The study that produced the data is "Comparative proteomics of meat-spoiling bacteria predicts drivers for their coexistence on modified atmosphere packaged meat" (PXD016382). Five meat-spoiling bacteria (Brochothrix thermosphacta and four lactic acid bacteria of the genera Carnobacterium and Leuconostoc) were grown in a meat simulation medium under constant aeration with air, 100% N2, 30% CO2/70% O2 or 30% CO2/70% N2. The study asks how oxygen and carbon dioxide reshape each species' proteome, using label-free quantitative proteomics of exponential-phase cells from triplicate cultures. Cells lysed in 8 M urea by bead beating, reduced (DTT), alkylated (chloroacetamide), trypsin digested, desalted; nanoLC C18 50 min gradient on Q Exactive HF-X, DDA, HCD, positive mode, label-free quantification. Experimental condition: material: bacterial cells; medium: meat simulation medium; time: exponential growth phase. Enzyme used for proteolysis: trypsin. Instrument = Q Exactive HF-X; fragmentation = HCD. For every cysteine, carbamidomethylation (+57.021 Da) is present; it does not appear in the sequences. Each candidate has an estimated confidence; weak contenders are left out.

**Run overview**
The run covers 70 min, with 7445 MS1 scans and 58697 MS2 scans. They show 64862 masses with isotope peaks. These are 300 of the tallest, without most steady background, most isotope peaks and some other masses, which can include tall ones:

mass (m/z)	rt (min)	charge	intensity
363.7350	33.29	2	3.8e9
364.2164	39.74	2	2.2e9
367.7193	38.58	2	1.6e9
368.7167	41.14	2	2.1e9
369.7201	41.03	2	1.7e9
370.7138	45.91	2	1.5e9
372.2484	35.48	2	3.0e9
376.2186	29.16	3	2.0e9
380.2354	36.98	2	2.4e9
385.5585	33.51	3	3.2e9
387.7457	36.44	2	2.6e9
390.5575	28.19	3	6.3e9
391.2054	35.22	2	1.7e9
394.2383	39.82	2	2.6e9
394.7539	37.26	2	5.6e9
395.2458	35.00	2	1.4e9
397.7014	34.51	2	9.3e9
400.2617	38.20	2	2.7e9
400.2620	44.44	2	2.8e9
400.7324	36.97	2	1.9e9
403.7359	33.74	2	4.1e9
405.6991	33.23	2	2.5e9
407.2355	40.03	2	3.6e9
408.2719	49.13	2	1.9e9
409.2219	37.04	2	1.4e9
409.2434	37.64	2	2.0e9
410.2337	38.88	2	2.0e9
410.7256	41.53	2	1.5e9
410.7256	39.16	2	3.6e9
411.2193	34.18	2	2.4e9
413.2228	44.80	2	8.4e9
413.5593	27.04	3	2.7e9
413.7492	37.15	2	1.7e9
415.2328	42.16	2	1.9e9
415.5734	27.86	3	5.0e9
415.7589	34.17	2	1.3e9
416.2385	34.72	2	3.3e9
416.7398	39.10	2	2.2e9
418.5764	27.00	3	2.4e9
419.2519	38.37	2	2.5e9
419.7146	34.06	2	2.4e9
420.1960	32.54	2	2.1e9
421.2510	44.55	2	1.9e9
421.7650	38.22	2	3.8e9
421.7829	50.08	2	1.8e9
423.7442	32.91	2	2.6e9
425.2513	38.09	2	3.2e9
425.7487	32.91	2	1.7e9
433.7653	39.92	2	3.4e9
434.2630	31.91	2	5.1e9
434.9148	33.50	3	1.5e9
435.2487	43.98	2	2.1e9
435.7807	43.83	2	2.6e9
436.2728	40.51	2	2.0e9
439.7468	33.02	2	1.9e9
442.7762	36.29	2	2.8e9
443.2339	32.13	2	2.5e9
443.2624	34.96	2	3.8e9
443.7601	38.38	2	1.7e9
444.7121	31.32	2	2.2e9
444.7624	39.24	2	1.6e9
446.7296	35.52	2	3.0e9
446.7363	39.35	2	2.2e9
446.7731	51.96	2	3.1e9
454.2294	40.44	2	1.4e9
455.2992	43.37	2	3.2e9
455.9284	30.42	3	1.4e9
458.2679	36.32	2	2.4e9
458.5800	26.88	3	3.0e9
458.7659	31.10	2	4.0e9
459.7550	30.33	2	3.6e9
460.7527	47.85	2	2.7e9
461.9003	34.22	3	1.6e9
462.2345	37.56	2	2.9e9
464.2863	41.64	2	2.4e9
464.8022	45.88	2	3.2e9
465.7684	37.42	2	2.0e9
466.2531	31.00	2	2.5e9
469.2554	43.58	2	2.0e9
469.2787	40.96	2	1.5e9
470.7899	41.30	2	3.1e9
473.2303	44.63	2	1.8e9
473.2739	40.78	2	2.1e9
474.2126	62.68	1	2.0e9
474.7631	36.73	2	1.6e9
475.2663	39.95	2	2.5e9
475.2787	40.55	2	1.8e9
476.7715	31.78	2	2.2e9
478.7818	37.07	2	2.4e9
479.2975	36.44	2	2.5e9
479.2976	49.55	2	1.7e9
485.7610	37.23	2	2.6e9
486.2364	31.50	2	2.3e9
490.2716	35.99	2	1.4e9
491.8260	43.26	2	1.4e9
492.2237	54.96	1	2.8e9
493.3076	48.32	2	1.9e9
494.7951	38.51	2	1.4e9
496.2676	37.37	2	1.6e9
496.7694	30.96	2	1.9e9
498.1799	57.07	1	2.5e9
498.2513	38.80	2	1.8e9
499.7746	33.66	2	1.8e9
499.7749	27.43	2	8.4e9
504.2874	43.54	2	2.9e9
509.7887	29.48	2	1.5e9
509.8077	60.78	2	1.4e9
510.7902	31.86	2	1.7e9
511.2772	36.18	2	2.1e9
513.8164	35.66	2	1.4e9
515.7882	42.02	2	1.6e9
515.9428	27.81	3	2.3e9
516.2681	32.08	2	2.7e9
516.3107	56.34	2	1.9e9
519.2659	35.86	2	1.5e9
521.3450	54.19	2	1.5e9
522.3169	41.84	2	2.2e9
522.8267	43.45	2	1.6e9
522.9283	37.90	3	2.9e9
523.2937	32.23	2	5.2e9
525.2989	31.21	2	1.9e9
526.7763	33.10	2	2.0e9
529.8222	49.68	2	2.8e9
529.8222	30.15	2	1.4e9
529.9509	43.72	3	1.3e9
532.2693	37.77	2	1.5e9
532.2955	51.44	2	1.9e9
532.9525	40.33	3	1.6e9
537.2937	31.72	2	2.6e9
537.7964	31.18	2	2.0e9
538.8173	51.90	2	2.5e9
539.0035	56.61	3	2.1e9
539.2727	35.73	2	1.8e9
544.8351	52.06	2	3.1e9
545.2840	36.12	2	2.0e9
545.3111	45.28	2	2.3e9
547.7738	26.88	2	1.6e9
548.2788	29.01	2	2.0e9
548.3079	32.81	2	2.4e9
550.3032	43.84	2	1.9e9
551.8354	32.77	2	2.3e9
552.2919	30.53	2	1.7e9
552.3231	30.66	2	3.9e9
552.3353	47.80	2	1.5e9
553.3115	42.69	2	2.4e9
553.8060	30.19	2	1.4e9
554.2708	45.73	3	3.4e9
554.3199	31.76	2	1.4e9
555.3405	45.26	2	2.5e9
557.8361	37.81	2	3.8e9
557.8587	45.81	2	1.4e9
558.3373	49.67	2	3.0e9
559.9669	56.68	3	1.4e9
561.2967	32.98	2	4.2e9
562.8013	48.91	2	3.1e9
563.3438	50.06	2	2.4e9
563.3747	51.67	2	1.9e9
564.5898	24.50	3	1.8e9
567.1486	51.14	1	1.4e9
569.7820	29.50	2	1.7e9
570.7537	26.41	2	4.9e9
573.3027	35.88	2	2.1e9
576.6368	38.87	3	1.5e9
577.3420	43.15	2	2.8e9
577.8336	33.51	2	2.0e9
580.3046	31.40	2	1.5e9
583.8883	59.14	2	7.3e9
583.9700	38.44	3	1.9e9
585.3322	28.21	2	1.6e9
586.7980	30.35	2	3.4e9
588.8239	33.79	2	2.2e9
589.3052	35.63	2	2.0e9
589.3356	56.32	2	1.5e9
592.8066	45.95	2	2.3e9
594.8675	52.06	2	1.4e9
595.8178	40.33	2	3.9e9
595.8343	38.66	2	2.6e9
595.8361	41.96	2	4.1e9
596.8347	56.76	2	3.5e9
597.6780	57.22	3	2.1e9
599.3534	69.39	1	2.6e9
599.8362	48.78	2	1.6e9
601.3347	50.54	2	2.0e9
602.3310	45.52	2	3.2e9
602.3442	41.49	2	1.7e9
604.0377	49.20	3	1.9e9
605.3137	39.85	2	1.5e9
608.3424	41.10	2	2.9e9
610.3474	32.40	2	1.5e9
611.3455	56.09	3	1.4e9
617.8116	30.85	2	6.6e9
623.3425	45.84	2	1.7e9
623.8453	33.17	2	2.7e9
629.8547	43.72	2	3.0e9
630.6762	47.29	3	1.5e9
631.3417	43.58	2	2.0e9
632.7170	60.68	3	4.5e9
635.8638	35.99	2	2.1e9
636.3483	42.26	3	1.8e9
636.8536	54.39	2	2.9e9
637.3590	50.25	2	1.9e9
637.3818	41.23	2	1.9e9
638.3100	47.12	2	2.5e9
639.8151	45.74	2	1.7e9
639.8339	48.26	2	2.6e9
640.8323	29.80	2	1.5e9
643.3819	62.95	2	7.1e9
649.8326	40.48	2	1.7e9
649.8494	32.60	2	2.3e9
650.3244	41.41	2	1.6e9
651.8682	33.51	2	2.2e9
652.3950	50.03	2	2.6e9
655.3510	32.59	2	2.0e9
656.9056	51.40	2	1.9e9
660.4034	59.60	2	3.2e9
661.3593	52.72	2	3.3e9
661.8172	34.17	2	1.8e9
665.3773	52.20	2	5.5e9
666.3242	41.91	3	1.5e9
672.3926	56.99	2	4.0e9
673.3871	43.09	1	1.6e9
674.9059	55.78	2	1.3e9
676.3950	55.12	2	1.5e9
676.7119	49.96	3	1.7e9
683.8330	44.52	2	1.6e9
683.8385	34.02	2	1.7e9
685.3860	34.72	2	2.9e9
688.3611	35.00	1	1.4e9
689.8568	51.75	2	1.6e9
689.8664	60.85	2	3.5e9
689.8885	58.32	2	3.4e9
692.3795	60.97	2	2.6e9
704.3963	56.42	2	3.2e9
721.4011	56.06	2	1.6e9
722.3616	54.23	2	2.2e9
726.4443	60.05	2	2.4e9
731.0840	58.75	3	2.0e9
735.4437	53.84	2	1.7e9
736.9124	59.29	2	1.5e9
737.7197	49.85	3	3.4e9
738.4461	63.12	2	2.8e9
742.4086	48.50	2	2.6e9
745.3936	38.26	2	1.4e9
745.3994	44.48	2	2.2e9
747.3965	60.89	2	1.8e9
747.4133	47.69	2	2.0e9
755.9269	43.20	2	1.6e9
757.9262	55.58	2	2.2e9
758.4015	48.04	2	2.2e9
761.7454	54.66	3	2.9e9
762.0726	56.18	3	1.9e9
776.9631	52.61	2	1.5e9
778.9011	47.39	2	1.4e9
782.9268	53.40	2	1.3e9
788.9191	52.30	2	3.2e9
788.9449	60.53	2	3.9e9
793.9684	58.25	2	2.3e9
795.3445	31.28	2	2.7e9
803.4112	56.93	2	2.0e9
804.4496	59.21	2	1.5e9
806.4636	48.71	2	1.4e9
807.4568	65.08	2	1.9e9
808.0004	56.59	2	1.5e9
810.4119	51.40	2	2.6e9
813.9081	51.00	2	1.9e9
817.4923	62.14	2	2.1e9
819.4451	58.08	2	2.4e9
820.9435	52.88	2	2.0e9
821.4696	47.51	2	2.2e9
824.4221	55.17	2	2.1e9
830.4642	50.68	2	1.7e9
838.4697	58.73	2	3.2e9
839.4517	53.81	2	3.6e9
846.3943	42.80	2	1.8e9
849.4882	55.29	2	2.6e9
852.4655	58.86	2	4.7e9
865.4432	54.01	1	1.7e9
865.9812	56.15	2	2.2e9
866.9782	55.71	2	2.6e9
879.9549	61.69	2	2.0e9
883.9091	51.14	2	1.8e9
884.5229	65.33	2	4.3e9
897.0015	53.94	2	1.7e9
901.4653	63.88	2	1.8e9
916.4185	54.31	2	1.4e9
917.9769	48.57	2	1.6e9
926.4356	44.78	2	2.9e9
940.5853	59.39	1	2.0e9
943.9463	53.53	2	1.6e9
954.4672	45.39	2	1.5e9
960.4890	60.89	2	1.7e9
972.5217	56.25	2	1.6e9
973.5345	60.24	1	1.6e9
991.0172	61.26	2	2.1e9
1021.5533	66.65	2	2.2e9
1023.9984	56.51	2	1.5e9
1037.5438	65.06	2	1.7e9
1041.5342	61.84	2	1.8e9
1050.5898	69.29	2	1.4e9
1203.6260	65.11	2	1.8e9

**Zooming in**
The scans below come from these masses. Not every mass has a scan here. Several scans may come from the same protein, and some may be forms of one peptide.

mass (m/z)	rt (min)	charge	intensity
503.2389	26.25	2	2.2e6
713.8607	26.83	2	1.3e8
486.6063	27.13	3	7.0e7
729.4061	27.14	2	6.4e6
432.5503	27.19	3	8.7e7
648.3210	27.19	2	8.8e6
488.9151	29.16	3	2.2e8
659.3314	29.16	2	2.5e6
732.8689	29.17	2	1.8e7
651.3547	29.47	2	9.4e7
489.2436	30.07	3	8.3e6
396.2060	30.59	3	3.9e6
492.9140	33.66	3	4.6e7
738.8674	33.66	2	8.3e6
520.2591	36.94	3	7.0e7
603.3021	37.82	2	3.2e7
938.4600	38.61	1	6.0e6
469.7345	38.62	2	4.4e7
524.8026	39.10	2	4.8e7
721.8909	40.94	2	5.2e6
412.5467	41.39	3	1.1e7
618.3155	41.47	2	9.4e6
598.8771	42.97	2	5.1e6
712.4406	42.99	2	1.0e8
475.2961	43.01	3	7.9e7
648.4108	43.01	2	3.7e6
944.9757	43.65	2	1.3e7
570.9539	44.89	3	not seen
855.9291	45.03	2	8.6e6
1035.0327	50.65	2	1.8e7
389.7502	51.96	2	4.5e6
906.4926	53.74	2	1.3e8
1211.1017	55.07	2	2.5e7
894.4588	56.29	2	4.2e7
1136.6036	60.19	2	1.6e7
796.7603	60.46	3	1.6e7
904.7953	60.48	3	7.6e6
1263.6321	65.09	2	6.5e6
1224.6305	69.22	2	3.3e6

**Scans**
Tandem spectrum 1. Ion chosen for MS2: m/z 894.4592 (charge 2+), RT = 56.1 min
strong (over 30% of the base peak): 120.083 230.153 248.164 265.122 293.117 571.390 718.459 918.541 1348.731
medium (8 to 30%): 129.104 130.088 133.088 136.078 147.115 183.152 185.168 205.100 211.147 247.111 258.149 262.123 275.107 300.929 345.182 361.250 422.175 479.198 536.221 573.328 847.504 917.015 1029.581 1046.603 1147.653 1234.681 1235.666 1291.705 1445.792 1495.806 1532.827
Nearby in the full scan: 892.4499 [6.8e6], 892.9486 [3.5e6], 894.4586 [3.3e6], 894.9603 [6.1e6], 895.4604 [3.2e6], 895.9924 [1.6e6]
First choice: EYFGGSTQAEFPLLTK
Estimated confidence: 99%
From: Mannose-6-phosphate isomerase (manA, A0A1D2LZA3)
Identified fragments: 147.115 y1 | 248.164 y2 | 361.250 y3 | 571.390 y5 | 718.459 y6 | 847.504 y7 | 918.541 y8 | 1046.603 y9 | 1147.653 y10 | 1234.681 y11 | 1291.705 y12 | 1348.731 y13 | 1495.806 y14 | 293.117 b2 | 129.104 y1-H2O | 130.088 y1-NH3 | 230.153 y2-H2O | 1029.581 y9-NH3 | 275.107 b2-H2O | 422.175 b3-H2O | 479.198 b4-H2O | 536.221 b5-H2O | 265.122 a2 | 183.152 int. PL-CO | 205.100 int. FG | 211.147 int. PL | 262.123 int. FGG | 120.083 imm. F | 136.078 imm. Y

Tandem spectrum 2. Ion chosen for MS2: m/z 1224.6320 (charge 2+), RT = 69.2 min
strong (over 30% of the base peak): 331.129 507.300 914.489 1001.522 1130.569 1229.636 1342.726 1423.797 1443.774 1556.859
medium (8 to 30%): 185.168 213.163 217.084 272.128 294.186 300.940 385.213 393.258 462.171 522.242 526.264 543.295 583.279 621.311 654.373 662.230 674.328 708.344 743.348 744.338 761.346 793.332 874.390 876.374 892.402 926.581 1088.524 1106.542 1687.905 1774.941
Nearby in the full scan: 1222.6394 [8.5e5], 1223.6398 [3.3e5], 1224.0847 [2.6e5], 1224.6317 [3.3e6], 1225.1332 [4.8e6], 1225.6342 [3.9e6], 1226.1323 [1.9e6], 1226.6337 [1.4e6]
First choice: VISENMSMITLVESPYFNVFK
Estimated confidence: 99%
From: Mannose-6-phosphate isomerase (manA, A0A1D2LZA3)
Identified fragments: 294.186 y2 | 393.258 y3 | 507.300 y4 | 654.373 y5 | 914.489 y7 | 1001.522 y8 | 1130.569 y9 | 1229.636 y10 | 1342.726 y11 | 1443.774 y12 | 1556.859 y13 | 1687.905 y14 | 1774.941 y15 | 213.163 b2 | 674.328 b6 | 892.402 b8 | 1106.542 b10 | 526.264 b5-NH3 | 743.348 b7-H2O | 744.338 b7-NH3 | 874.390 b8-H2O | 1088.524 b10-H2O | 185.168 a2 | 217.084 int. SE | 331.129 int. SEN | 462.171 int. SENM | 522.242 int. PYFN | 621.311 int. PYFNV

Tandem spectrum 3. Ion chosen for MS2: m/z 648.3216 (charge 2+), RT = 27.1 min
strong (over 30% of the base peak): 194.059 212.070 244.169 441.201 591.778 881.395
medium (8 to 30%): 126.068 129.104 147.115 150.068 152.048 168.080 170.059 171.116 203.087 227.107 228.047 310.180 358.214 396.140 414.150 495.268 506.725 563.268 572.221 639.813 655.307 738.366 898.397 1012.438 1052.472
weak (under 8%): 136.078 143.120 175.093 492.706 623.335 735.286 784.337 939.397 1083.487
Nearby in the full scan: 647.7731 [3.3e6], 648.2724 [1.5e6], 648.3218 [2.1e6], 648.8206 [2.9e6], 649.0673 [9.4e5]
First choice: IGLNCDQHNPK
Estimated confidence: 99%
From: Acetyltransferase (BTBSAS_190029, A0A1D2K5U5)
Identified fragments: 147.115 y1 | 244.169 y2 | 358.214 y3 | 623.335 y5 | 738.366 y6 | 898.397 y7 | 1012.438 y8 | 506.725 y8 2+ | 563.268 y9 2+ | 591.778 y10 2+ | 171.116 b2 | 1052.472 b9 | 129.104 y1-H2O | 784.337 b7-NH3 | 143.120 a2 | 639.813 prec-NH3 2+

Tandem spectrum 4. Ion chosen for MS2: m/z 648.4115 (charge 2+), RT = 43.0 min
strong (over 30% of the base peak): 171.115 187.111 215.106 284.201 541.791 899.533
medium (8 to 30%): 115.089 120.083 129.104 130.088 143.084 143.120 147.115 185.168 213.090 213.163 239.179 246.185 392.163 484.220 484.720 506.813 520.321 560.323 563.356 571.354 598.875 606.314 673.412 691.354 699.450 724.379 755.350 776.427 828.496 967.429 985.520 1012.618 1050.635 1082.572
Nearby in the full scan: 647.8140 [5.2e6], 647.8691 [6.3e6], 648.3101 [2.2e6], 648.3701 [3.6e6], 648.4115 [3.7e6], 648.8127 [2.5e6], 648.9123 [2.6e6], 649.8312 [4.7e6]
First choice: VAILAEKPVEVK
Estimated confidence: 99%
From: UDP-N-acetylmuramoyl-L-alanyl-D-glutamate--2,6-diaminopimelate ligase (murE, A0A1D2LWG4)
Identified fragments: 147.115 y1 | 246.185 y2 | 571.354 y5 | 699.450 y6 | 828.496 y7 | 899.533 y8 | 1012.618 y9 | 506.813 y9 2+ | 563.356 y10 2+ | 598.875 y11 2+ | 171.115 b2 | 284.201 b3 | 1050.635 b10 | 129.104 y1-H2O | 130.088 y1-NH3 | 143.120 a2

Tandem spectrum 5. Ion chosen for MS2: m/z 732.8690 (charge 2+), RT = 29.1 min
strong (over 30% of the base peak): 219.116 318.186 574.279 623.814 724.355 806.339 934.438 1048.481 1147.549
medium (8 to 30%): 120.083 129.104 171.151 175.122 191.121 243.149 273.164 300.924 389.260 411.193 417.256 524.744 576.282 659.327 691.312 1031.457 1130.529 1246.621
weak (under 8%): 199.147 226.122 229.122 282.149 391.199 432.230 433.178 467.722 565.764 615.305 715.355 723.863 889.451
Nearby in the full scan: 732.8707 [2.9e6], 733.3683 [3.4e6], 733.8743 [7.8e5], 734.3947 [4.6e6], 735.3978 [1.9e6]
First choice: FAVVNKDDNASER
Estimated confidence: 99%
From: UDP-N-acetylmuramoyl-L-alanyl-D-glutamate--2,6-diaminopimelate ligase (murE, A0A1D2LWG4)
Identified fragments: 175.122 y1 | 391.199 y3 | 576.282 y5 | 691.312 y6 | 806.339 y7 | 934.438 y8 | 467.722 y8 2+ | 1048.481 y9 | 524.744 y9 2+ | 1147.549 y10 | 574.279 y10 2+ | 1246.621 y11 | 623.814 y11 2+ | 659.327 y12 2+ | 219.116 b2 | 318.186 b3 | 417.256 b4 | 889.451 b8 | 1031.457 y9-NH3 | 1130.529 y10-NH3 | 565.764 y10-NH3 2+ | 615.305 y11-NH3 2+ | 191.121 a2 | 389.260 a4 | 723.863 prec-H2O 2+ | 724.355 prec-NH3 2+ | 171.151 int. VV-CO | 199.147 int. VV | 243.149 int. NK | 120.083 imm. F

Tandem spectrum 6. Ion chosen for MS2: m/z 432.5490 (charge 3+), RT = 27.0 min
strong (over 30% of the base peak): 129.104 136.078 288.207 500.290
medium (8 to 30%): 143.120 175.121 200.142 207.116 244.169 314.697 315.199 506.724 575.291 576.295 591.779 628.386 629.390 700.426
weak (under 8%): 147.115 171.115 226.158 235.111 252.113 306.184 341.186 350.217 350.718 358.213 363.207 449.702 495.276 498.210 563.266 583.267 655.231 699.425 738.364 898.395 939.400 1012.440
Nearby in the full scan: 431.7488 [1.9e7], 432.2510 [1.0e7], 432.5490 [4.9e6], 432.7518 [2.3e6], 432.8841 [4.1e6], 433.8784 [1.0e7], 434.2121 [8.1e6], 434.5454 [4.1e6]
Same neutral mass as scan 3, in a different charge state and at about the same time. Shared peaks include scan 3's y2, y3, y6, y7, y8, y8 2+, y9 2+ and y10 2+.
First choice: IGLNCDQHNPK
Estimated confidence: 99%
From: Acetyltransferase (BTBSAS_190029, A0A1D2K5U5)
Identified fragments: 147.115 y1 | 244.169 y2 | 358.213 y3 | 495.276 y4 | 738.364 y6 | 898.395 y7 | 449.702 y7 2+ | 1012.440 y8 | 506.724 y8 2+ | 563.266 y9 2+ | 591.779 y10 2+ | 171.115 b2 | 129.104 y1-H2O | 226.158 y2-H2O | 341.186 y3-NH3 | 498.210 y8-NH3 2+ | 583.267 y10-NH3 2+ | 143.120 a2
Probably mixed in: YAKPDLR [z=2] - 175.121 y1 | 235.111 b2 | 288.207 y2 | 363.207 b3 | 500.290 y4 | 575.291 b5 | 628.386 y5 | 699.425 y6

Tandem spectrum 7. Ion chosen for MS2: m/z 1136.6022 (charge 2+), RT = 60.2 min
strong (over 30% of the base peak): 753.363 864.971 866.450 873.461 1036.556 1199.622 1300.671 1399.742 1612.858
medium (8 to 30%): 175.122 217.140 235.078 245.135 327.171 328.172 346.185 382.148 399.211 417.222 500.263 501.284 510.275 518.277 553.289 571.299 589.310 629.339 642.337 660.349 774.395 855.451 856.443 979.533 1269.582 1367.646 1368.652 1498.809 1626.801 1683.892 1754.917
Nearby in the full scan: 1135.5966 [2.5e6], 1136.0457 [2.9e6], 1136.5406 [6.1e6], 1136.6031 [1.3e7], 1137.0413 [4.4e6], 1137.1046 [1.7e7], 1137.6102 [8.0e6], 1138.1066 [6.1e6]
First choice: MITATAANVVTYGIINESTFR
Estimated confidence: 99%
From: UDP-N-acetylmuramoyl-L-alanyl-D-glutamate--2,6-diaminopimelate ligase (murE, A0A1D2LWG4)
Identified fragments: 175.122 y1 | 510.275 y4 | 753.363 y6 | 866.450 y7 | 979.533 y8 | 1036.556 y9 | 1199.622 y10 | 1300.671 y11 | 1399.742 y12 | 1498.809 y13 | 1612.858 y14 | 1683.892 y15 | 1754.917 y16 | 245.135 b2 | 346.185 b3 | 417.222 b4 | 518.277 b5 | 589.310 b6 | 660.349 b7 | 774.395 b8 | 873.461 b9 | 328.172 b3-H2O | 399.211 b4-H2O | 500.263 b5-H2O | 571.299 b6-H2O | 642.337 b7-H2O | 855.451 b9-H2O | 856.443 b9-NH3 | 217.140 a2

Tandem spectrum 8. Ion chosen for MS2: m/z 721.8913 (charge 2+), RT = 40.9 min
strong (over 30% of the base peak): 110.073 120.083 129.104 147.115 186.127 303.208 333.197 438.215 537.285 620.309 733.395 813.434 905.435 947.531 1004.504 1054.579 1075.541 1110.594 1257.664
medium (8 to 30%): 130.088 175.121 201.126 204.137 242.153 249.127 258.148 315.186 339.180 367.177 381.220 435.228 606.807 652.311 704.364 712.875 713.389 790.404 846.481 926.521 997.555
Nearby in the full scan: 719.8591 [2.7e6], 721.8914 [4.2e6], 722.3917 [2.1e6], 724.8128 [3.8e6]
First choice: GKFYTILGQSGSGK
Estimated confidence: 90%
From: ABC transporter ATP-binding protein (yclH, A0A1D2LP82)
Identified fragments: 147.115 y1 | 204.137 y2 | 435.228 y5 | 620.309 y7 | 733.395 y8 | 846.481 y9 | 947.531 y10 | 1110.594 y11 | 1257.664 y12 | 186.127 b2 | 333.197 b3 | 129.104 y1-H2O | 130.088 y1-NH3 | 315.186 b3-H2O | 713.389 prec-NH3 2+ | 120.083 imm. F
Probably mixed in: VGTMGALSTDVHVR [z=2] - 175.121 y1 | 258.148 b3 | 813.434 y7 | 926.521 y8 | 997.555 y9 | 1054.579 y10

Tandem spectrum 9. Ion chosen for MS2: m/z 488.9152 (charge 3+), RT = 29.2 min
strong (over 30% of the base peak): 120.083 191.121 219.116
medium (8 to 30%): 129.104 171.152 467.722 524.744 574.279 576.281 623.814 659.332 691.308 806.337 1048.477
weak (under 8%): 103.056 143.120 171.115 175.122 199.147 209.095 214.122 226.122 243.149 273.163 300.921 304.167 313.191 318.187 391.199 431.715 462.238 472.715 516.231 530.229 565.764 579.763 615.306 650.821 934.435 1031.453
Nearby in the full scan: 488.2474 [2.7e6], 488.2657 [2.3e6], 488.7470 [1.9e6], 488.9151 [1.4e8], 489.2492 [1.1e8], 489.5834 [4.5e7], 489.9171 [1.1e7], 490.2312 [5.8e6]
The same neutral mass as scan 5, at another charge and at about the same time. Recurring here: that scan's y7, y8, y8 2+, y9, y9 2+, y10 2+, y11 2+ and y12 2+.
First choice: FAVVNKDDNASER
Estimated confidence: 99%
From: UDP-N-acetylmuramoyl-L-alanyl-D-glutamate--2,6-diaminopimelate ligase (murE, A0A1D2LWG4)
Identified fragments: 175.122 y1 | 304.167 y2 | 391.199 y3 | 462.238 y4 | 576.281 y5 | 691.308 y6 | 806.337 y7 | 934.435 y8 | 467.722 y8 2+ | 1048.477 y9 | 524.744 y9 2+ | 574.279 y10 2+ | 623.814 y11 2+ | 659.332 y12 2+ | 219.116 b2 | 318.187 b3 | 1031.453 y9-NH3 | 516.231 y9-NH3 2+ | 565.764 y10-NH3 2+ | 615.306 y11-NH3 2+ | 650.821 y12-NH3 2+ | 191.121 a2 | 143.120 int. AV-CO | 171.115 int. AV | 171.152 int. VV-CO | 199.147 int. VV | 214.122 int. VN | 243.149 int. NK | 313.191 int. VVN | 120.083 imm. F

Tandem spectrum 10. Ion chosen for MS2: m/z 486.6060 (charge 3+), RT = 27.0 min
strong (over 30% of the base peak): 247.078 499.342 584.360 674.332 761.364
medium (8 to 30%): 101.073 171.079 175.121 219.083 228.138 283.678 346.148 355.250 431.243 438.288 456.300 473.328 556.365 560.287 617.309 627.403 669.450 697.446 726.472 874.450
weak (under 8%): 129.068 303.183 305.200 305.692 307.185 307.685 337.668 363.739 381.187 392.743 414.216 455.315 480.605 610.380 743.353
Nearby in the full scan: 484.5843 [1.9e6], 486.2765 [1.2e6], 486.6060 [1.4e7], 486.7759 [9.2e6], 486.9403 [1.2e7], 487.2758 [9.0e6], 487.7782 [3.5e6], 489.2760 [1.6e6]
First choice: RVVTQLSGGEQQR
Estimated confidence: 99%
From: ABC transporter ATP-binding protein (yclH, A0A1D2LP82)
Identified fragments: 175.121 y1 | 303.183 y2 | 431.243 y3 | 560.287 y4 | 617.309 y5 | 674.332 y6 | 337.668 y6 2+ | 761.364 y7 | 381.187 y7 2+ | 874.450 y8 | 355.250 b3 | 456.300 b4 | 584.360 b5 | 697.446 b6 | 392.743 b7 2+ | 414.216 y3-NH3 | 743.353 y7-H2O | 438.288 b4-H2O | 283.678 b5-H2O 2+ | 556.365 a5 | 669.450 a6 | 480.605 prec-H2O 3+ | 101.073 imm. Q

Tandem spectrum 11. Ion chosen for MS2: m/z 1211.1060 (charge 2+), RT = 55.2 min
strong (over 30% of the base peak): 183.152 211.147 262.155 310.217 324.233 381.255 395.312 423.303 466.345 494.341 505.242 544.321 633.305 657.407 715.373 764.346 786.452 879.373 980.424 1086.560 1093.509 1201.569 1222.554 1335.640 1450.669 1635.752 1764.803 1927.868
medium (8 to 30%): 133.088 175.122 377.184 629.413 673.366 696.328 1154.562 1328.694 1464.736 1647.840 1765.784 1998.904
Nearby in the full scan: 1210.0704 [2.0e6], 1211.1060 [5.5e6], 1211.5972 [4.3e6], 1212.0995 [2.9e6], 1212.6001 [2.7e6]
First choice: LPLVAYEGQDIEITDMQQDSR
Estimated confidence: 99%
From: UDP-N-acetylmuramoyl-L-alanyl-D-glutamate--2,6-diaminopimelate ligase (murE, A0A1D2LWG4)
Identified fragments: 175.122 y1 | 262.155 y2 | 377.184 y3 | 505.242 y4 | 633.305 y5 | 764.346 y6 | 879.373 y7 | 980.424 y8 | 1093.509 y9 | 1222.554 y10 | 1335.640 y11 | 1450.669 y12 | 1635.752 y14 | 1764.803 y15 | 1927.868 y16 | 1998.904 y17 | 1154.562 y20 2+ | 211.147 b2 | 324.233 b3 | 423.303 b4 | 494.341 b5 | 657.407 b6 | 786.452 b7 | 1086.560 b10 | 1328.694 b12 | 183.152 a2 | 466.345 a5 | 629.413 a6 | 310.217 int. PLV | 381.255 int. PLVA | 544.321 int. PLVAY | 673.366 int. PLVAYE

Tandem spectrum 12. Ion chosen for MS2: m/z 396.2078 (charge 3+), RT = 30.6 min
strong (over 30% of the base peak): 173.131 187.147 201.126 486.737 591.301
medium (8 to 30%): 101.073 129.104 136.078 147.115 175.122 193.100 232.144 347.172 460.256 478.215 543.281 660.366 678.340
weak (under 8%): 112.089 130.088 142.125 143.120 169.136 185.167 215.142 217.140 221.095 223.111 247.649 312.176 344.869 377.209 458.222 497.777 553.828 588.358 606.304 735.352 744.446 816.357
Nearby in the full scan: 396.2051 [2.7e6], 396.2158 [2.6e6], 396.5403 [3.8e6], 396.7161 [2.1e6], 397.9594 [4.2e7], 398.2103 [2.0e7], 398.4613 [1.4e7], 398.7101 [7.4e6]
First choice: TIGYEEYRR
Estimated confidence: 99%
From: ABC transporter ATP-binding protein (yclH, A0A1D2LP82)
Identified fragments: 175.122 y1 | 247.649 y3 2+ | 458.222 y6 2+ | 486.737 y7 2+ | 543.281 y8 2+ | 215.142 b2 | 606.304 y4-NH3 | 735.352 y5-NH3 | 187.147 a2 | 112.089 imm. R-NH3 | 136.078 imm. Y

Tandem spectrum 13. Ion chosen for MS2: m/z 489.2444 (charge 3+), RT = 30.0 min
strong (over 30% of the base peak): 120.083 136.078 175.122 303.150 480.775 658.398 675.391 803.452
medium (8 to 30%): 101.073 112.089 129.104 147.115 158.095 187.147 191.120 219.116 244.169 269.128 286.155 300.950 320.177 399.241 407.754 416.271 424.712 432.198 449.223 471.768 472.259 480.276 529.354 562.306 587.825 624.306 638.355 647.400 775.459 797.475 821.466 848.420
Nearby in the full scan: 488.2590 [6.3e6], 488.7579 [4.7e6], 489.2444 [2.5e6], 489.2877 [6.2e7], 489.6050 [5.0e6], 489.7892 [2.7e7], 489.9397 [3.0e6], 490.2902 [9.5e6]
First choice: none found

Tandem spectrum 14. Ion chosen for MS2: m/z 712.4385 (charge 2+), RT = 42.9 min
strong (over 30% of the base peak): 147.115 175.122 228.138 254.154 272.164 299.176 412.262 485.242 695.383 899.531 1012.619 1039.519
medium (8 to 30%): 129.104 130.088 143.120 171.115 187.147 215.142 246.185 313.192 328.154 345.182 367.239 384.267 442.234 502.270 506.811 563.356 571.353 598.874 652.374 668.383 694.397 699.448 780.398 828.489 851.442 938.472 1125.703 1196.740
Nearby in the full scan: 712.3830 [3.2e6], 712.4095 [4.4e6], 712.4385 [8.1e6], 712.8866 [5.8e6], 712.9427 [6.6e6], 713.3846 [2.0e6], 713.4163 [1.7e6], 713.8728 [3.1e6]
Against scan 4, this peptide measures about 128.05 Da heavier. The two peak together, so the shorter may have broken off the longer in the ion source. Recurring here: scan 4's y5, y6, y7, y8, y9, y9 2+, y10 2+ and y11 2+. Moved by the same mass: scan 4's b2 to 299.176 (b4 here), b3 to 412.262 (b5 here).
First choice: GAVAILAEKPVEVK
Estimated confidence: 99%
From: UDP-N-acetylmuramoyl-L-alanyl-D-glutamate--2,6-diaminopimelate ligase (murE, A0A1D2LWG4)
Identified fragments: 147.115 y1 | 246.185 y2 | 571.353 y5 | 699.448 y6 | 828.489 y7 | 899.531 y8 | 1012.619 y9 | 506.811 y9 2+ | 1125.703 y10 | 563.356 y10 2+ | 1196.740 y11 | 598.874 y11 2+ | 228.138 b3 | 299.176 b4 | 412.262 b5 | 129.104 y1-H2O | 130.088 y1-NH3 | 384.267 a5 | 143.120 int. AV-CO | 171.115 int. AV

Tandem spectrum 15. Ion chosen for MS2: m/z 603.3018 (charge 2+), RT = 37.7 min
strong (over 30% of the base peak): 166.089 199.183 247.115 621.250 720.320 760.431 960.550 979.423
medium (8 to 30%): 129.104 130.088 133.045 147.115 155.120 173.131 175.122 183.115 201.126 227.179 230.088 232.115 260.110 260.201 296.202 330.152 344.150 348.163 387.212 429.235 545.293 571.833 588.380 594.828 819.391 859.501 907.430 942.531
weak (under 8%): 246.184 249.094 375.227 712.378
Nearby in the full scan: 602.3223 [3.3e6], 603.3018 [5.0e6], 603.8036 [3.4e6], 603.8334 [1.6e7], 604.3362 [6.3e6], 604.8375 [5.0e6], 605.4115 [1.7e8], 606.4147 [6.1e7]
First choice: IICVVGCGGDR
Estimated confidence: 99%
From: UDP-N-acetylmuramoyl-L-alanyl-D-glutamate--2,6-diaminopimelate ligase (murE, A0A1D2LWG4)
Identified fragments: 175.122 y1 | 621.250 y6 | 720.320 y7 | 819.391 y8 | 979.423 y9 | 227.179 b2 | 387.212 b3 | 199.183 a2 | 133.045 imm. C(cam)
Probably mixed in: VM[+15.9949]TVGDTQLVK [z=2] - 147.115 y1 | 246.184 y2 | 247.115 b2 | 348.163 b3 | 588.380 y5 | 760.431 y7 | 859.501 y8 | 960.550 y9

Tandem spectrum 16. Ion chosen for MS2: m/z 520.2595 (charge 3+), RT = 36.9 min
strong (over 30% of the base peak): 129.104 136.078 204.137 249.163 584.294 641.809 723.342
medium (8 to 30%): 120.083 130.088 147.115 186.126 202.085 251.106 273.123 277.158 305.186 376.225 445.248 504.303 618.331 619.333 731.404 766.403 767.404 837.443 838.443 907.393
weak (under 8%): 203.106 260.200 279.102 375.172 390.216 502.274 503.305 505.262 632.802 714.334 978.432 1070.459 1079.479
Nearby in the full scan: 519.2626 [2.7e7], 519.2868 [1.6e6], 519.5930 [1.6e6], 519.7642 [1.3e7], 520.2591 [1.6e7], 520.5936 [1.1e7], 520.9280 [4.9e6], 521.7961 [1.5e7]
First choice: LYDYDRVEEATGK
Estimated confidence: 99%
From: Mannose-6-phosphate isomerase (manA, A0A1D2LZA3)
Identified fragments: 147.115 y1 | 204.137 y2 | 305.186 y3 | 376.225 y4 | 445.248 y8 2+ | 584.294 y10 2+ | 641.809 y11 2+ | 723.342 y12 2+ | 277.158 b2 | 129.104 y1-H2O | 130.088 y1-NH3 | 186.126 y2-H2O | 632.802 y11-H2O 2+ | 714.334 y12-H2O 2+ | 249.163 a2 | 251.106 int. YD-CO | 279.102 int. YD | 136.078 imm. Y

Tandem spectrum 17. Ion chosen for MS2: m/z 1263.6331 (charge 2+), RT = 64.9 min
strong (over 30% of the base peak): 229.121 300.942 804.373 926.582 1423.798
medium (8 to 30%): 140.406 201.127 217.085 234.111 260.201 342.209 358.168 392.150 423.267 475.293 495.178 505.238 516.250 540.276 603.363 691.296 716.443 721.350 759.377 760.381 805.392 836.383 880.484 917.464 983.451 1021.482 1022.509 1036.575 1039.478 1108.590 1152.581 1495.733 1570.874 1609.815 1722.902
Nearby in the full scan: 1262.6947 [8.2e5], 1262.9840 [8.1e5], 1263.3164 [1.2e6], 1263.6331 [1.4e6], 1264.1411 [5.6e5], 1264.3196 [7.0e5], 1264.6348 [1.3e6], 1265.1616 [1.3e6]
First choice: TEDPM[+15.9949]TIINQMEAGVSAEAVYIK
Estimated confidence: 90%
From: UDP-N-acetylmuramoyl-L-alanyl-D-glutamate--2,6-diaminopimelate ligase (murE, A0A1D2LWG4)
Identified fragments: 260.201 y2 | 423.267 y3 | 880.484 y8 | 1036.575 y10 | 1495.733 y14 | 1609.815 y15 | 805.392 y15 2+ | 1722.902 y16

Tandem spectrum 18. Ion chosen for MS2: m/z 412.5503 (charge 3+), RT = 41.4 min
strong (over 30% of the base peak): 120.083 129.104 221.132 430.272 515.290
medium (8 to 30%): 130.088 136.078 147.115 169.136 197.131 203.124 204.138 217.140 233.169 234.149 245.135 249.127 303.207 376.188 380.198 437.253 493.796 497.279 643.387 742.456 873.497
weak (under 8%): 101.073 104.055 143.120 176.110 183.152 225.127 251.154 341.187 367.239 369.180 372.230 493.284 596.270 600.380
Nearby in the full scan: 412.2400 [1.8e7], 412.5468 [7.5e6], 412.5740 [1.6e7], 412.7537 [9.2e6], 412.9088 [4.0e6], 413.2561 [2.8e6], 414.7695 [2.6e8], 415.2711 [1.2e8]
First choice: LHELFGYGDGK
Estimated confidence: 90%
From: Mannose-6-phosphate isomerase (manA, A0A1D2LZA3)
Identified fragments: 147.115 y1 | 204.138 y2 | 376.188 y4 | 251.154 b2 | 380.198 b3 | 493.284 b4 | 129.104 y1-H2O | 130.088 y1-NH3 | 120.083 imm. F | 136.078 imm. Y
Probably mixed in: TFIMVKPDGVK [z=3] - 249.127 b2 | 303.207 y3 | 515.290 y5 | 643.387 y6 | 742.456 y7 | 873.497 y8

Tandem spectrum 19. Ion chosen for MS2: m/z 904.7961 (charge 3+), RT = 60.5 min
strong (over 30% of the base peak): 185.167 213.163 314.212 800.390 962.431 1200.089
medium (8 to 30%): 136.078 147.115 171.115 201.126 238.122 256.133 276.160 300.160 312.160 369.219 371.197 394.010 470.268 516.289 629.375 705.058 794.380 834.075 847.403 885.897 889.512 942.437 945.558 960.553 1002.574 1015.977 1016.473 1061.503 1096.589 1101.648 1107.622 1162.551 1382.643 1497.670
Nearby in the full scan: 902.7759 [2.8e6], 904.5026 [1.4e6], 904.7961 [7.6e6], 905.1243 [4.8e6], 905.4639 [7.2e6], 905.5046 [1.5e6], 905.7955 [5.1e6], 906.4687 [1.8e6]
First choice: LVTPGTLFICIDGYTVDGHDYVEK
Estimated confidence: 99%
From: UDP-N-acetylmuramoyl-L-alanyl-D-glutamate--2,6-diaminopimelate ligase (murE, A0A1D2LWG4)
Identified fragments: 147.115 y1 | 276.160 y2 | 847.403 y7 | 962.431 y8 | 1061.503 y9 | 1162.551 y10 | 1382.643 y12 | 1497.670 y13 | 885.897 y15 2+ | 942.437 y16 2+ | 1015.977 y17 2+ | 1200.089 y21 2+ | 800.390 y21 3+ | 834.075 y22 3+ | 213.163 b2 | 314.212 b3 | 185.167 a2 | 201.126 int. VT | 238.122 int. TPG-H2O | 256.133 int. TPG | 369.219 int. PGTL | 516.289 int. PGTLF | 629.375 int. PGTLFI | 136.078 imm. Y | 1016.473 y17 2+ M+1

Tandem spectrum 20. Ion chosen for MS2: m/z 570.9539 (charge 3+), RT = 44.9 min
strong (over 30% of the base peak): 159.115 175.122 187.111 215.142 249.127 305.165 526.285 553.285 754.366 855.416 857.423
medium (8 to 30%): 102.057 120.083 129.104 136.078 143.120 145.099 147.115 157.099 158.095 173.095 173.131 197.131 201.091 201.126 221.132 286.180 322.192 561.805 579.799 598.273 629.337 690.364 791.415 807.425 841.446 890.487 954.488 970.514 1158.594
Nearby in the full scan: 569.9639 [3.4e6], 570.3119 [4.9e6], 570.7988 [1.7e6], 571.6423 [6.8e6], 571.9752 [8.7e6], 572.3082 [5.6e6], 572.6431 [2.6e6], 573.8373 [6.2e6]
First choice: EIAELSDETYYLHK
Estimated confidence: 60%
From: ABC transporter ATP-binding protein (yclH, A0A1D2LP82), if the peptide is right
Identified fragments: 147.115 y1 | 102.057 a1 | 215.142 a2 | 286.180 a3 | 136.078 imm. Y

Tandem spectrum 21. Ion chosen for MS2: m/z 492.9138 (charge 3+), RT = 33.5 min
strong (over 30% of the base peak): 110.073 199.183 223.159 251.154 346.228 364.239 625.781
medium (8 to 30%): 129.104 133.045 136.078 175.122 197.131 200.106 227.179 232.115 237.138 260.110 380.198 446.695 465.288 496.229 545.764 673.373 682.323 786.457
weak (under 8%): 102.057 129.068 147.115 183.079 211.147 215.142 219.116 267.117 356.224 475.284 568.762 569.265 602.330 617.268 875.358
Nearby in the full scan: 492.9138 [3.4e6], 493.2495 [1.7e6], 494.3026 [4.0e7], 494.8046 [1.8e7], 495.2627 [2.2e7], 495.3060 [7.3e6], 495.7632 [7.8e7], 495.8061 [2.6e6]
First choice: IICVVGCGGDRDR
Estimated confidence: 99%
From: UDP-N-acetylmuramoyl-L-alanyl-D-glutamate--2,6-diaminopimelate ligase (murE, A0A1D2LWG4)
Identified fragments: 175.122 y1 | 446.695 y8 2+ | 496.229 y9 2+ | 545.764 y10 2+ | 625.781 y11 2+ | 682.323 y12 2+ | 227.179 b2 | 875.358 y8-NH3 | 617.268 y11-NH3 2+ | 199.183 a2 | 133.045 imm. C(cam)

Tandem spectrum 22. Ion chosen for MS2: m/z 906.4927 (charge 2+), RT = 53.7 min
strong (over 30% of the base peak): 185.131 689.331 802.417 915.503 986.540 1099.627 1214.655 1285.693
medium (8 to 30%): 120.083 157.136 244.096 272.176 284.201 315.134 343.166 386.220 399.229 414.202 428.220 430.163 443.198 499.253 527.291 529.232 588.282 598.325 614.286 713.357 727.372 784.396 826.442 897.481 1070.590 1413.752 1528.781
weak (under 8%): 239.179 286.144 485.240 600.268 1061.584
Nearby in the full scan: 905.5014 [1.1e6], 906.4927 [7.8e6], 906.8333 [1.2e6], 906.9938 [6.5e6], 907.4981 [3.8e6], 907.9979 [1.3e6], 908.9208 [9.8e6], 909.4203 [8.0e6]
First choice: IAVDQADIAILTSDNPR
Estimated confidence: 99%
From: UDP-N-acetylmuramoyl-L-alanyl-D-glutamate--2,6-diaminopimelate ligase (murE, A0A1D2LWG4)
Identified fragments: 272.176 y2 | 386.220 y3 | 588.282 y5 | 689.331 y6 | 802.417 y7 | 915.503 y8 | 986.540 y9 | 1099.627 y10 | 1214.655 y11 | 1285.693 y12 | 1413.752 y13 | 1528.781 y14 | 185.131 b2 | 284.201 b3 | 399.229 b4 | 527.291 b5 | 598.325 b6 | 713.357 b7 | 826.442 b8 | 897.481 b9 | 157.136 a2 | 244.096 int. DQ | 286.144 int. AVD | 315.134 int. DQA | 343.166 int. VDQ | 414.202 int. AVDQ | 428.220 int. QADI | 430.163 int. DQAD

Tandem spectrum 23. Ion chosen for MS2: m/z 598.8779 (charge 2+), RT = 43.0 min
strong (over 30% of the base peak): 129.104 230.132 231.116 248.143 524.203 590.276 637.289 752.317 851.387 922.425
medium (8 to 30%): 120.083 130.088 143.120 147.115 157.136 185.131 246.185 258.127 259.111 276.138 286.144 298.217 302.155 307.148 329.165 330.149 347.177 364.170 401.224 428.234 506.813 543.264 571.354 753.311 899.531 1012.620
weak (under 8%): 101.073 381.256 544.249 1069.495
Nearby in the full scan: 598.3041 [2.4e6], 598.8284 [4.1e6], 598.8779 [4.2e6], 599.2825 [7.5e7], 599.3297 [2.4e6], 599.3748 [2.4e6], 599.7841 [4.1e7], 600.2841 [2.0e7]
Compared with scan 4, this peptide measures about 99.07 Da lighter. The peaks in common include scan 4's y1, y2, y5, y8, y9 and y9 2+. Moved by the same mass: that scan's b3 to 185.131 (b2 here).
First choice: AILAEKPVEVK
Estimated confidence: 99%
From: UDP-N-acetylmuramoyl-L-alanyl-D-glutamate--2,6-diaminopimelate ligase (murE, A0A1D2LWG4)
Identified fragments: 147.115 y1 | 246.185 y2 | 571.354 y5 | 899.531 y8 | 1012.620 y9 | 506.813 y9 2+ | 185.131 b2 | 298.217 b3 | 129.104 y1-H2O | 130.088 y1-NH3 | 157.136 a2

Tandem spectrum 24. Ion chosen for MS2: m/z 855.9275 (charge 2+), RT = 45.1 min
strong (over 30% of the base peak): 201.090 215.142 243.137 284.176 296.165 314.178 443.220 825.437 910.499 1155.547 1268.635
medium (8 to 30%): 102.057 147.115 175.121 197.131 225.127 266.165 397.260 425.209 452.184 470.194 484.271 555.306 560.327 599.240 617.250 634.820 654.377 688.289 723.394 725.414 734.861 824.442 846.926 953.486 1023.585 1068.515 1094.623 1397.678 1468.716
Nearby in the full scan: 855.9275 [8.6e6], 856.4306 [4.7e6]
First choice: EIAELSDETYYLHK
Estimated confidence: 99%
From: ABC transporter ATP-binding protein (yclH, A0A1D2LP82)
Identified fragments: 147.115 y1 | 284.176 y2 | 397.260 y3 | 560.327 y4 | 723.394 y5 | 824.442 y6 | 953.486 y7 | 1068.515 y8 | 1155.547 y9 | 1268.635 y10 | 634.820 y10 2+ | 1397.678 y11 | 1468.716 y12 | 734.861 y12 2+ | 243.137 b2 | 314.178 b3 | 443.220 b4 | 266.165 y2-H2O | 225.127 b2-H2O | 296.165 b3-H2O | 425.209 b4-H2O | 102.057 a1 | 215.142 a2 | 846.926 prec-H2O 2+ | 201.090 int. AE

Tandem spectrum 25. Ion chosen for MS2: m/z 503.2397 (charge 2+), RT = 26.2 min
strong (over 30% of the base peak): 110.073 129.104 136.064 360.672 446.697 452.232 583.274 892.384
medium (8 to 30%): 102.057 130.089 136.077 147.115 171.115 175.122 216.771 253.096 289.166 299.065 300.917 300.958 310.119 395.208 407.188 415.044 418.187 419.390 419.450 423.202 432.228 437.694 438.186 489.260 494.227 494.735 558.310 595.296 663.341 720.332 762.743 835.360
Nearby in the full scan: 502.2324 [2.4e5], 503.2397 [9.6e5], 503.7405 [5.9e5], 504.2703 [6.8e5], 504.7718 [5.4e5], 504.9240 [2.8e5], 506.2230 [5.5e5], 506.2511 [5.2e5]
First choice: IGDHMYNR
Estimated confidence: 99%
From: Acetyltransferase (BTBSAS_190029, A0A1D2K5U5)
Identified fragments: 175.122 y1 | 289.166 y2 | 452.232 y3 | 583.274 y4 | 720.332 y5 | 360.672 y5 2+ | 835.360 y6 | 418.187 y6 2+ | 892.384 y7 | 446.697 y7 2+ | 171.115 b2 | 423.202 b4 | 437.694 y7-H2O 2+ | 438.186 y7-NH3 2+ | 395.208 a4 | 494.227 prec-H2O 2+ | 253.096 int. DH | 310.119 int. GDH | 110.073 imm. H | 136.077 imm. Y

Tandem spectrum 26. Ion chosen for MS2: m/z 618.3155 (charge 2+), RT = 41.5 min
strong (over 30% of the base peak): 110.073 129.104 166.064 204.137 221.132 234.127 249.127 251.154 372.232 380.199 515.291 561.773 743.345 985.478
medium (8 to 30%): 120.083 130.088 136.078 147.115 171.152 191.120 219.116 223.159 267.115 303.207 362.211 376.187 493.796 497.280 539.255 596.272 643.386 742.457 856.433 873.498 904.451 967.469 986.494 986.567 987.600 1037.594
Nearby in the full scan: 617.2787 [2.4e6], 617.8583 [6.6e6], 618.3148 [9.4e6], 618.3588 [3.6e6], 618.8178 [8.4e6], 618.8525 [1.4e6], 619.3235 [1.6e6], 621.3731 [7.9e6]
Same neutral mass as scan 18, in a different charge state and at about the same time. The peaks in common include that scan's b2, b3, y1, y2 and y4.
First choice: LHELFGYGDGK
Estimated confidence: 99%
From: Mannose-6-phosphate isomerase (manA, A0A1D2LZA3)
Identified fragments: 147.115 y1 | 204.137 y2 | 376.187 y4 | 539.255 y5 | 596.272 y6 | 743.345 y7 | 856.433 y8 | 985.478 y9 | 561.773 y10 2+ | 251.154 b2 | 380.199 b3 | 129.104 y1-H2O | 130.088 y1-NH3 | 967.469 y9-H2O | 223.159 a2 | 110.073 imm. H | 120.083 imm. F | 136.078 imm. Y
Probably mixed in: TFIMVKPDGVK [z=2] - 249.127 b2 | 303.207 y3 | 362.211 b3 | 515.291 y5 | 643.386 y6 | 742.457 y7 | 873.498 y8

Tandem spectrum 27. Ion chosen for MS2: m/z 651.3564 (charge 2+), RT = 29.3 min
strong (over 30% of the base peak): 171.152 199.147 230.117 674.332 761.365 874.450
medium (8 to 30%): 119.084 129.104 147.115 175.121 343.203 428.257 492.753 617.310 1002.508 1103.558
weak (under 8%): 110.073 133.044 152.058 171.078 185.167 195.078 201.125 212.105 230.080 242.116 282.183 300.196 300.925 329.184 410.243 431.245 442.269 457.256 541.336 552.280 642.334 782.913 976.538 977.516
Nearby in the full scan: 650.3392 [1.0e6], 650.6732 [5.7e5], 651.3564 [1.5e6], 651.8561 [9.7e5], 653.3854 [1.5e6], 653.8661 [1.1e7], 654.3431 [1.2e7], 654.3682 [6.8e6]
Against scan 10, this peptide measures about 156.10 Da lighter. Shared peaks include scan 10's y1, y3, y5, y6, y7 and y8. Moved by the same mass: that scan's b3 to 199.147 (b2 here), b4 to 300.196 (b3 here), b5 to 428.257 (b4 here), b6 to 541.336 (b5 here).
First choice: VVTQLSGGEQQR
Estimated confidence: 99%
From: ABC transporter ATP-binding protein (yclH, A0A1D2LP82)
Identified fragments: 175.121 y1 | 431.245 y3 | 617.310 y5 | 674.332 y6 | 761.365 y7 | 874.450 y8 | 1002.508 y9 | 1103.558 y10 | 552.280 y10 2+ | 199.147 b2 | 300.196 b3 | 428.257 b4 | 541.336 b5 | 492.753 y9-H2O 2+ | 282.183 b3-H2O | 410.243 b4-H2O | 171.152 a2 | 201.125 int. VT | 212.105 int. TQ-H2O | 230.117 int. TQ | 329.184 int. VTQ | 343.203 int. TQL | 442.269 int. VTQL

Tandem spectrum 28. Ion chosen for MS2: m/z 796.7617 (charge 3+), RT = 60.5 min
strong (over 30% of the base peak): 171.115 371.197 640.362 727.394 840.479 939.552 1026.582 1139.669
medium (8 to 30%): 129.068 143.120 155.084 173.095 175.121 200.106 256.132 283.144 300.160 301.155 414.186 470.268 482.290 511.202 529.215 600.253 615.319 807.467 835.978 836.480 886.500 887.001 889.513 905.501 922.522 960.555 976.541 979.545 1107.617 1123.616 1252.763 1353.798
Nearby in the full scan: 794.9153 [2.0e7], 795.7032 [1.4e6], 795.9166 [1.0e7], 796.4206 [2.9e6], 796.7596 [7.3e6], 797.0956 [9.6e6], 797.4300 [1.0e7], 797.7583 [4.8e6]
First choice: GAATMNATGPYTLISVISGTGHIR
Estimated confidence: 99%
From: Mannose-6-phosphate isomerase (manA, A0A1D2LZA3)
Identified fragments: 175.121 y1 | 482.290 y4 | 640.362 y6 | 727.394 y7 | 840.479 y8 | 939.552 y9 | 1026.582 y10 | 1139.669 y11 | 1252.763 y12 | 1353.798 y13 | 807.467 y15 2+ | 835.978 y16 2+ | 886.500 y17 2+ | 129.068 b2 | 200.106 b3 | 301.155 b4 | 922.522 y9-NH3 | 283.144 b4-H2O | 414.186 b5-H2O | 529.215 b6-NH3 | 600.253 b7-NH3 | 155.084 int. GP | 173.095 int. AT | 256.132 int. TGP | 836.480 y16 2+ M+1 | 887.001 y17 2+ M+1

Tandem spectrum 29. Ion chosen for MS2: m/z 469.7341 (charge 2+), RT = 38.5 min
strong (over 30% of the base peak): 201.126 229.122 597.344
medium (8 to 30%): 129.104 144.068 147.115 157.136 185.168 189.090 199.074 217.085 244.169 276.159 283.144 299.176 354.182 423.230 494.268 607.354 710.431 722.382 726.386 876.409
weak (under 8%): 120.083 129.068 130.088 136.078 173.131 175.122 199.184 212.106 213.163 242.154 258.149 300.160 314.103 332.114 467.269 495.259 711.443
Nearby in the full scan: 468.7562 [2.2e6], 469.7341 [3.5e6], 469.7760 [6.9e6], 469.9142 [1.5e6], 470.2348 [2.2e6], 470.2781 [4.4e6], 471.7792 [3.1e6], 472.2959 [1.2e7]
First choice: DTDLAFEK
Estimated confidence: 99%
From: ABC transporter ATP-binding protein (yclH, A0A1D2LP82)
Identified fragments: 147.115 y1 | 276.159 y2 | 423.230 y3 | 494.268 y4 | 607.354 y5 | 722.382 y6 | 217.085 b2 | 332.114 b3 | 129.104 y1-H2O | 130.088 y1-NH3 | 258.149 y2-H2O | 199.074 b2-H2O | 314.103 b3-H2O | 189.090 a2 | 300.160 int. DLA | 120.083 imm. F

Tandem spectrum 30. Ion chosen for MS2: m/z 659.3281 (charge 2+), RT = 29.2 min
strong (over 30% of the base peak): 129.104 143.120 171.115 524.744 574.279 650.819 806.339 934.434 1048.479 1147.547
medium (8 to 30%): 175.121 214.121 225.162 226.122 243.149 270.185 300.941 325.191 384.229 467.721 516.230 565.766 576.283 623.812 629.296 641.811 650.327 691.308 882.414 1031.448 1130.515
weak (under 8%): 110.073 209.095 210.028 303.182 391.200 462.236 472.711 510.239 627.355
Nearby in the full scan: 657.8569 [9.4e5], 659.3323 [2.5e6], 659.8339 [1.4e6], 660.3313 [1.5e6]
Against scan 5, the neutral mass is about 147.08 Da lighter. The two peak together, so the shorter may have broken off the longer in the ion source. The peaks in common include that scan's y7, y8, y8 2+, y9, y9 2+, y10, y10 2+ and y11 2+.
First choice: AVVNKDDNASER
Estimated confidence: 90%
From: UDP-N-acetylmuramoyl-L-alanyl-D-glutamate--2,6-diaminopimelate ligase (murE, A0A1D2LWG4)
Identified fragments: 175.121 y1 | 391.200 y3 | 462.236 y4 | 576.283 y5 | 691.308 y6 | 806.339 y7 | 934.434 y8 | 467.721 y8 2+ | 1048.479 y9 | 524.744 y9 2+ | 1147.547 y10 | 574.279 y10 2+ | 623.812 y11 2+ | 171.115 b2 | 270.185 b3 | 384.229 b4 | 627.355 b6 | 1031.448 y9-NH3 | 516.230 y9-NH3 2+ | 1130.515 y10-NH3 | 565.766 y10-NH3 2+ | 143.120 a2 | 650.327 prec-H2O 2+ | 650.819 prec-NH3 2+ | 214.121 int. VN | 243.149 int. NK

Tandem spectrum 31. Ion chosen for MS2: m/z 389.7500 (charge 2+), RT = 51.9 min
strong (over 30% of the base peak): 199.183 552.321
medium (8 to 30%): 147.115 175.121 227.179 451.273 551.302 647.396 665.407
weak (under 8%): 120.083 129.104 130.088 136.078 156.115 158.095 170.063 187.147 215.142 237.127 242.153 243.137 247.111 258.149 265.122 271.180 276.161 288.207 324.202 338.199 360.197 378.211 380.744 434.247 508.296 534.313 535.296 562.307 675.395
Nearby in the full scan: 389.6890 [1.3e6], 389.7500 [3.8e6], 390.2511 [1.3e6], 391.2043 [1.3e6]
First choice: LLHSIPV
Estimated confidence: 90%
From: Mannose-6-phosphate isomerase (manA, A0A1D2LZA3)
Identified fragments: 215.142 y2 | 552.321 y5 | 665.407 y6 | 227.179 b2 | 451.273 b4 | 534.313 y5-H2O | 647.396 y6-H2O | 324.202 y6-H2O 2+ | 199.183 a2 | 380.744 prec-H2O 2+

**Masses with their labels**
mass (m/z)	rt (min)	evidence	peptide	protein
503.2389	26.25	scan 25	IGDHMYNR	Acetyltransferase (A0A1D2K5U5)
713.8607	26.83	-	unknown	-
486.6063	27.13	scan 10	RVVTQLSGGEQQR	yclH
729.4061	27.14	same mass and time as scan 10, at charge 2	RVVTQLSGGEQQR	yclH
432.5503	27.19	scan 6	IGLNCDQHNPK	Acetyltransferase (A0A1D2K5U5)
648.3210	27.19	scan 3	IGLNCDQHNPK	Acetyltransferase (A0A1D2K5U5)
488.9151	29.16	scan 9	FAVVNKDDNASER	murE
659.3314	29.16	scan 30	AVVNKDDNASER	murE
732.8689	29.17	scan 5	FAVVNKDDNASER	murE
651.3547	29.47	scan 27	VVTQLSGGEQQR	yclH
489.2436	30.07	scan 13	unknown	-
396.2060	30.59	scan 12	TIGYEEYRR	yclH
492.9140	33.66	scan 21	IICVVGCGGDRDR	murE
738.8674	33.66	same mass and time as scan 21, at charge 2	IICVVGCGGDRDR	murE
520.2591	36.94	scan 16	LYDYDRVEEATGK	manA
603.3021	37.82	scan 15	IICVVGCGGDR	murE
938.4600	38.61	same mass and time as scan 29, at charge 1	DTDLAFEK	yclH
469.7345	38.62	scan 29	DTDLAFEK	yclH
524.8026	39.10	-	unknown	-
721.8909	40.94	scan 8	GKFYTILGQSGSGK	yclH
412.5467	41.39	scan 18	LHELFGYGDGK	manA
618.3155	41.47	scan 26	LHELFGYGDGK	manA
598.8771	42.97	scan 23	AILAEKPVEVK	murE
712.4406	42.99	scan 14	GAVAILAEKPVEVK	murE
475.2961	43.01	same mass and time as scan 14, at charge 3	GAVAILAEKPVEVK	murE
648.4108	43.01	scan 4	VAILAEKPVEVK	murE
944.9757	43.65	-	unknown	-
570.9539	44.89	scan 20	EIAELSDETYYLHK (uncertain)	yclH, if the peptide is right
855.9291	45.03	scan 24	EIAELSDETYYLHK	yclH
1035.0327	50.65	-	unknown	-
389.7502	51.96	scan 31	LLHSIPV	manA
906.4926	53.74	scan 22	IAVDQADIAILTSDNPR	murE
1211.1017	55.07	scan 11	LPLVAYEGQDIEITDMQQDSR	murE
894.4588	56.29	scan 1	EYFGGSTQAEFPLLTK	manA
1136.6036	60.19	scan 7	MITATAANVVTYGIINESTFR	murE
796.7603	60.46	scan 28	GAATMNATGPYTLISVISGTGHIR	manA
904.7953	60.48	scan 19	LVTPGTLFICIDGYTVDGHDYVEK	murE
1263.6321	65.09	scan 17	TEDPM[+15.9949]TIINQMEAGVSAEAVYIK	murE
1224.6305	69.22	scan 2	VISENMSMITLVESPYFNVFK	manA

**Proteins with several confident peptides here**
- Scans 1, 2, 16, 18, 26, 28 and 31: 6 peptides of Mannose-6-phosphate isomerase (manA, A0A1D2LZA3). These scans cover residues 21-31, 69-84, 151-157, 192-204, 231-251 and 256-279 of its 320 residues.
- Scans 3, 6 and 25: 2 peptides of Acetyltransferase (BTBSAS_190029, A0A1D2K5U5). These scans cover residues 148-158 and 176-183 of its 194 residues.
- Scans 4, 5, 7, 9, 11, 14, 15, 17, 19, 21, 22, 23 and 30: 12 peptides of UDP-N-acetylmuramoyl-L-alanyl-D-glutamate--2,6-diaminopimelate ligase (murE, A0A1D2LWG4). These scans cover residues 10-54, 59-72, 235-268, 373-385 and 394-433 of its 488 residues.
- Scans 8, 10, 12, 24, 27 and 29: 6 peptides of ABC transporter ATP-binding protein (yclH, A0A1D2LP82). These scans cover residues 25-46, 73-81, 138-150 and 204-217 of its 224 residues. Scan 20 may belong here too.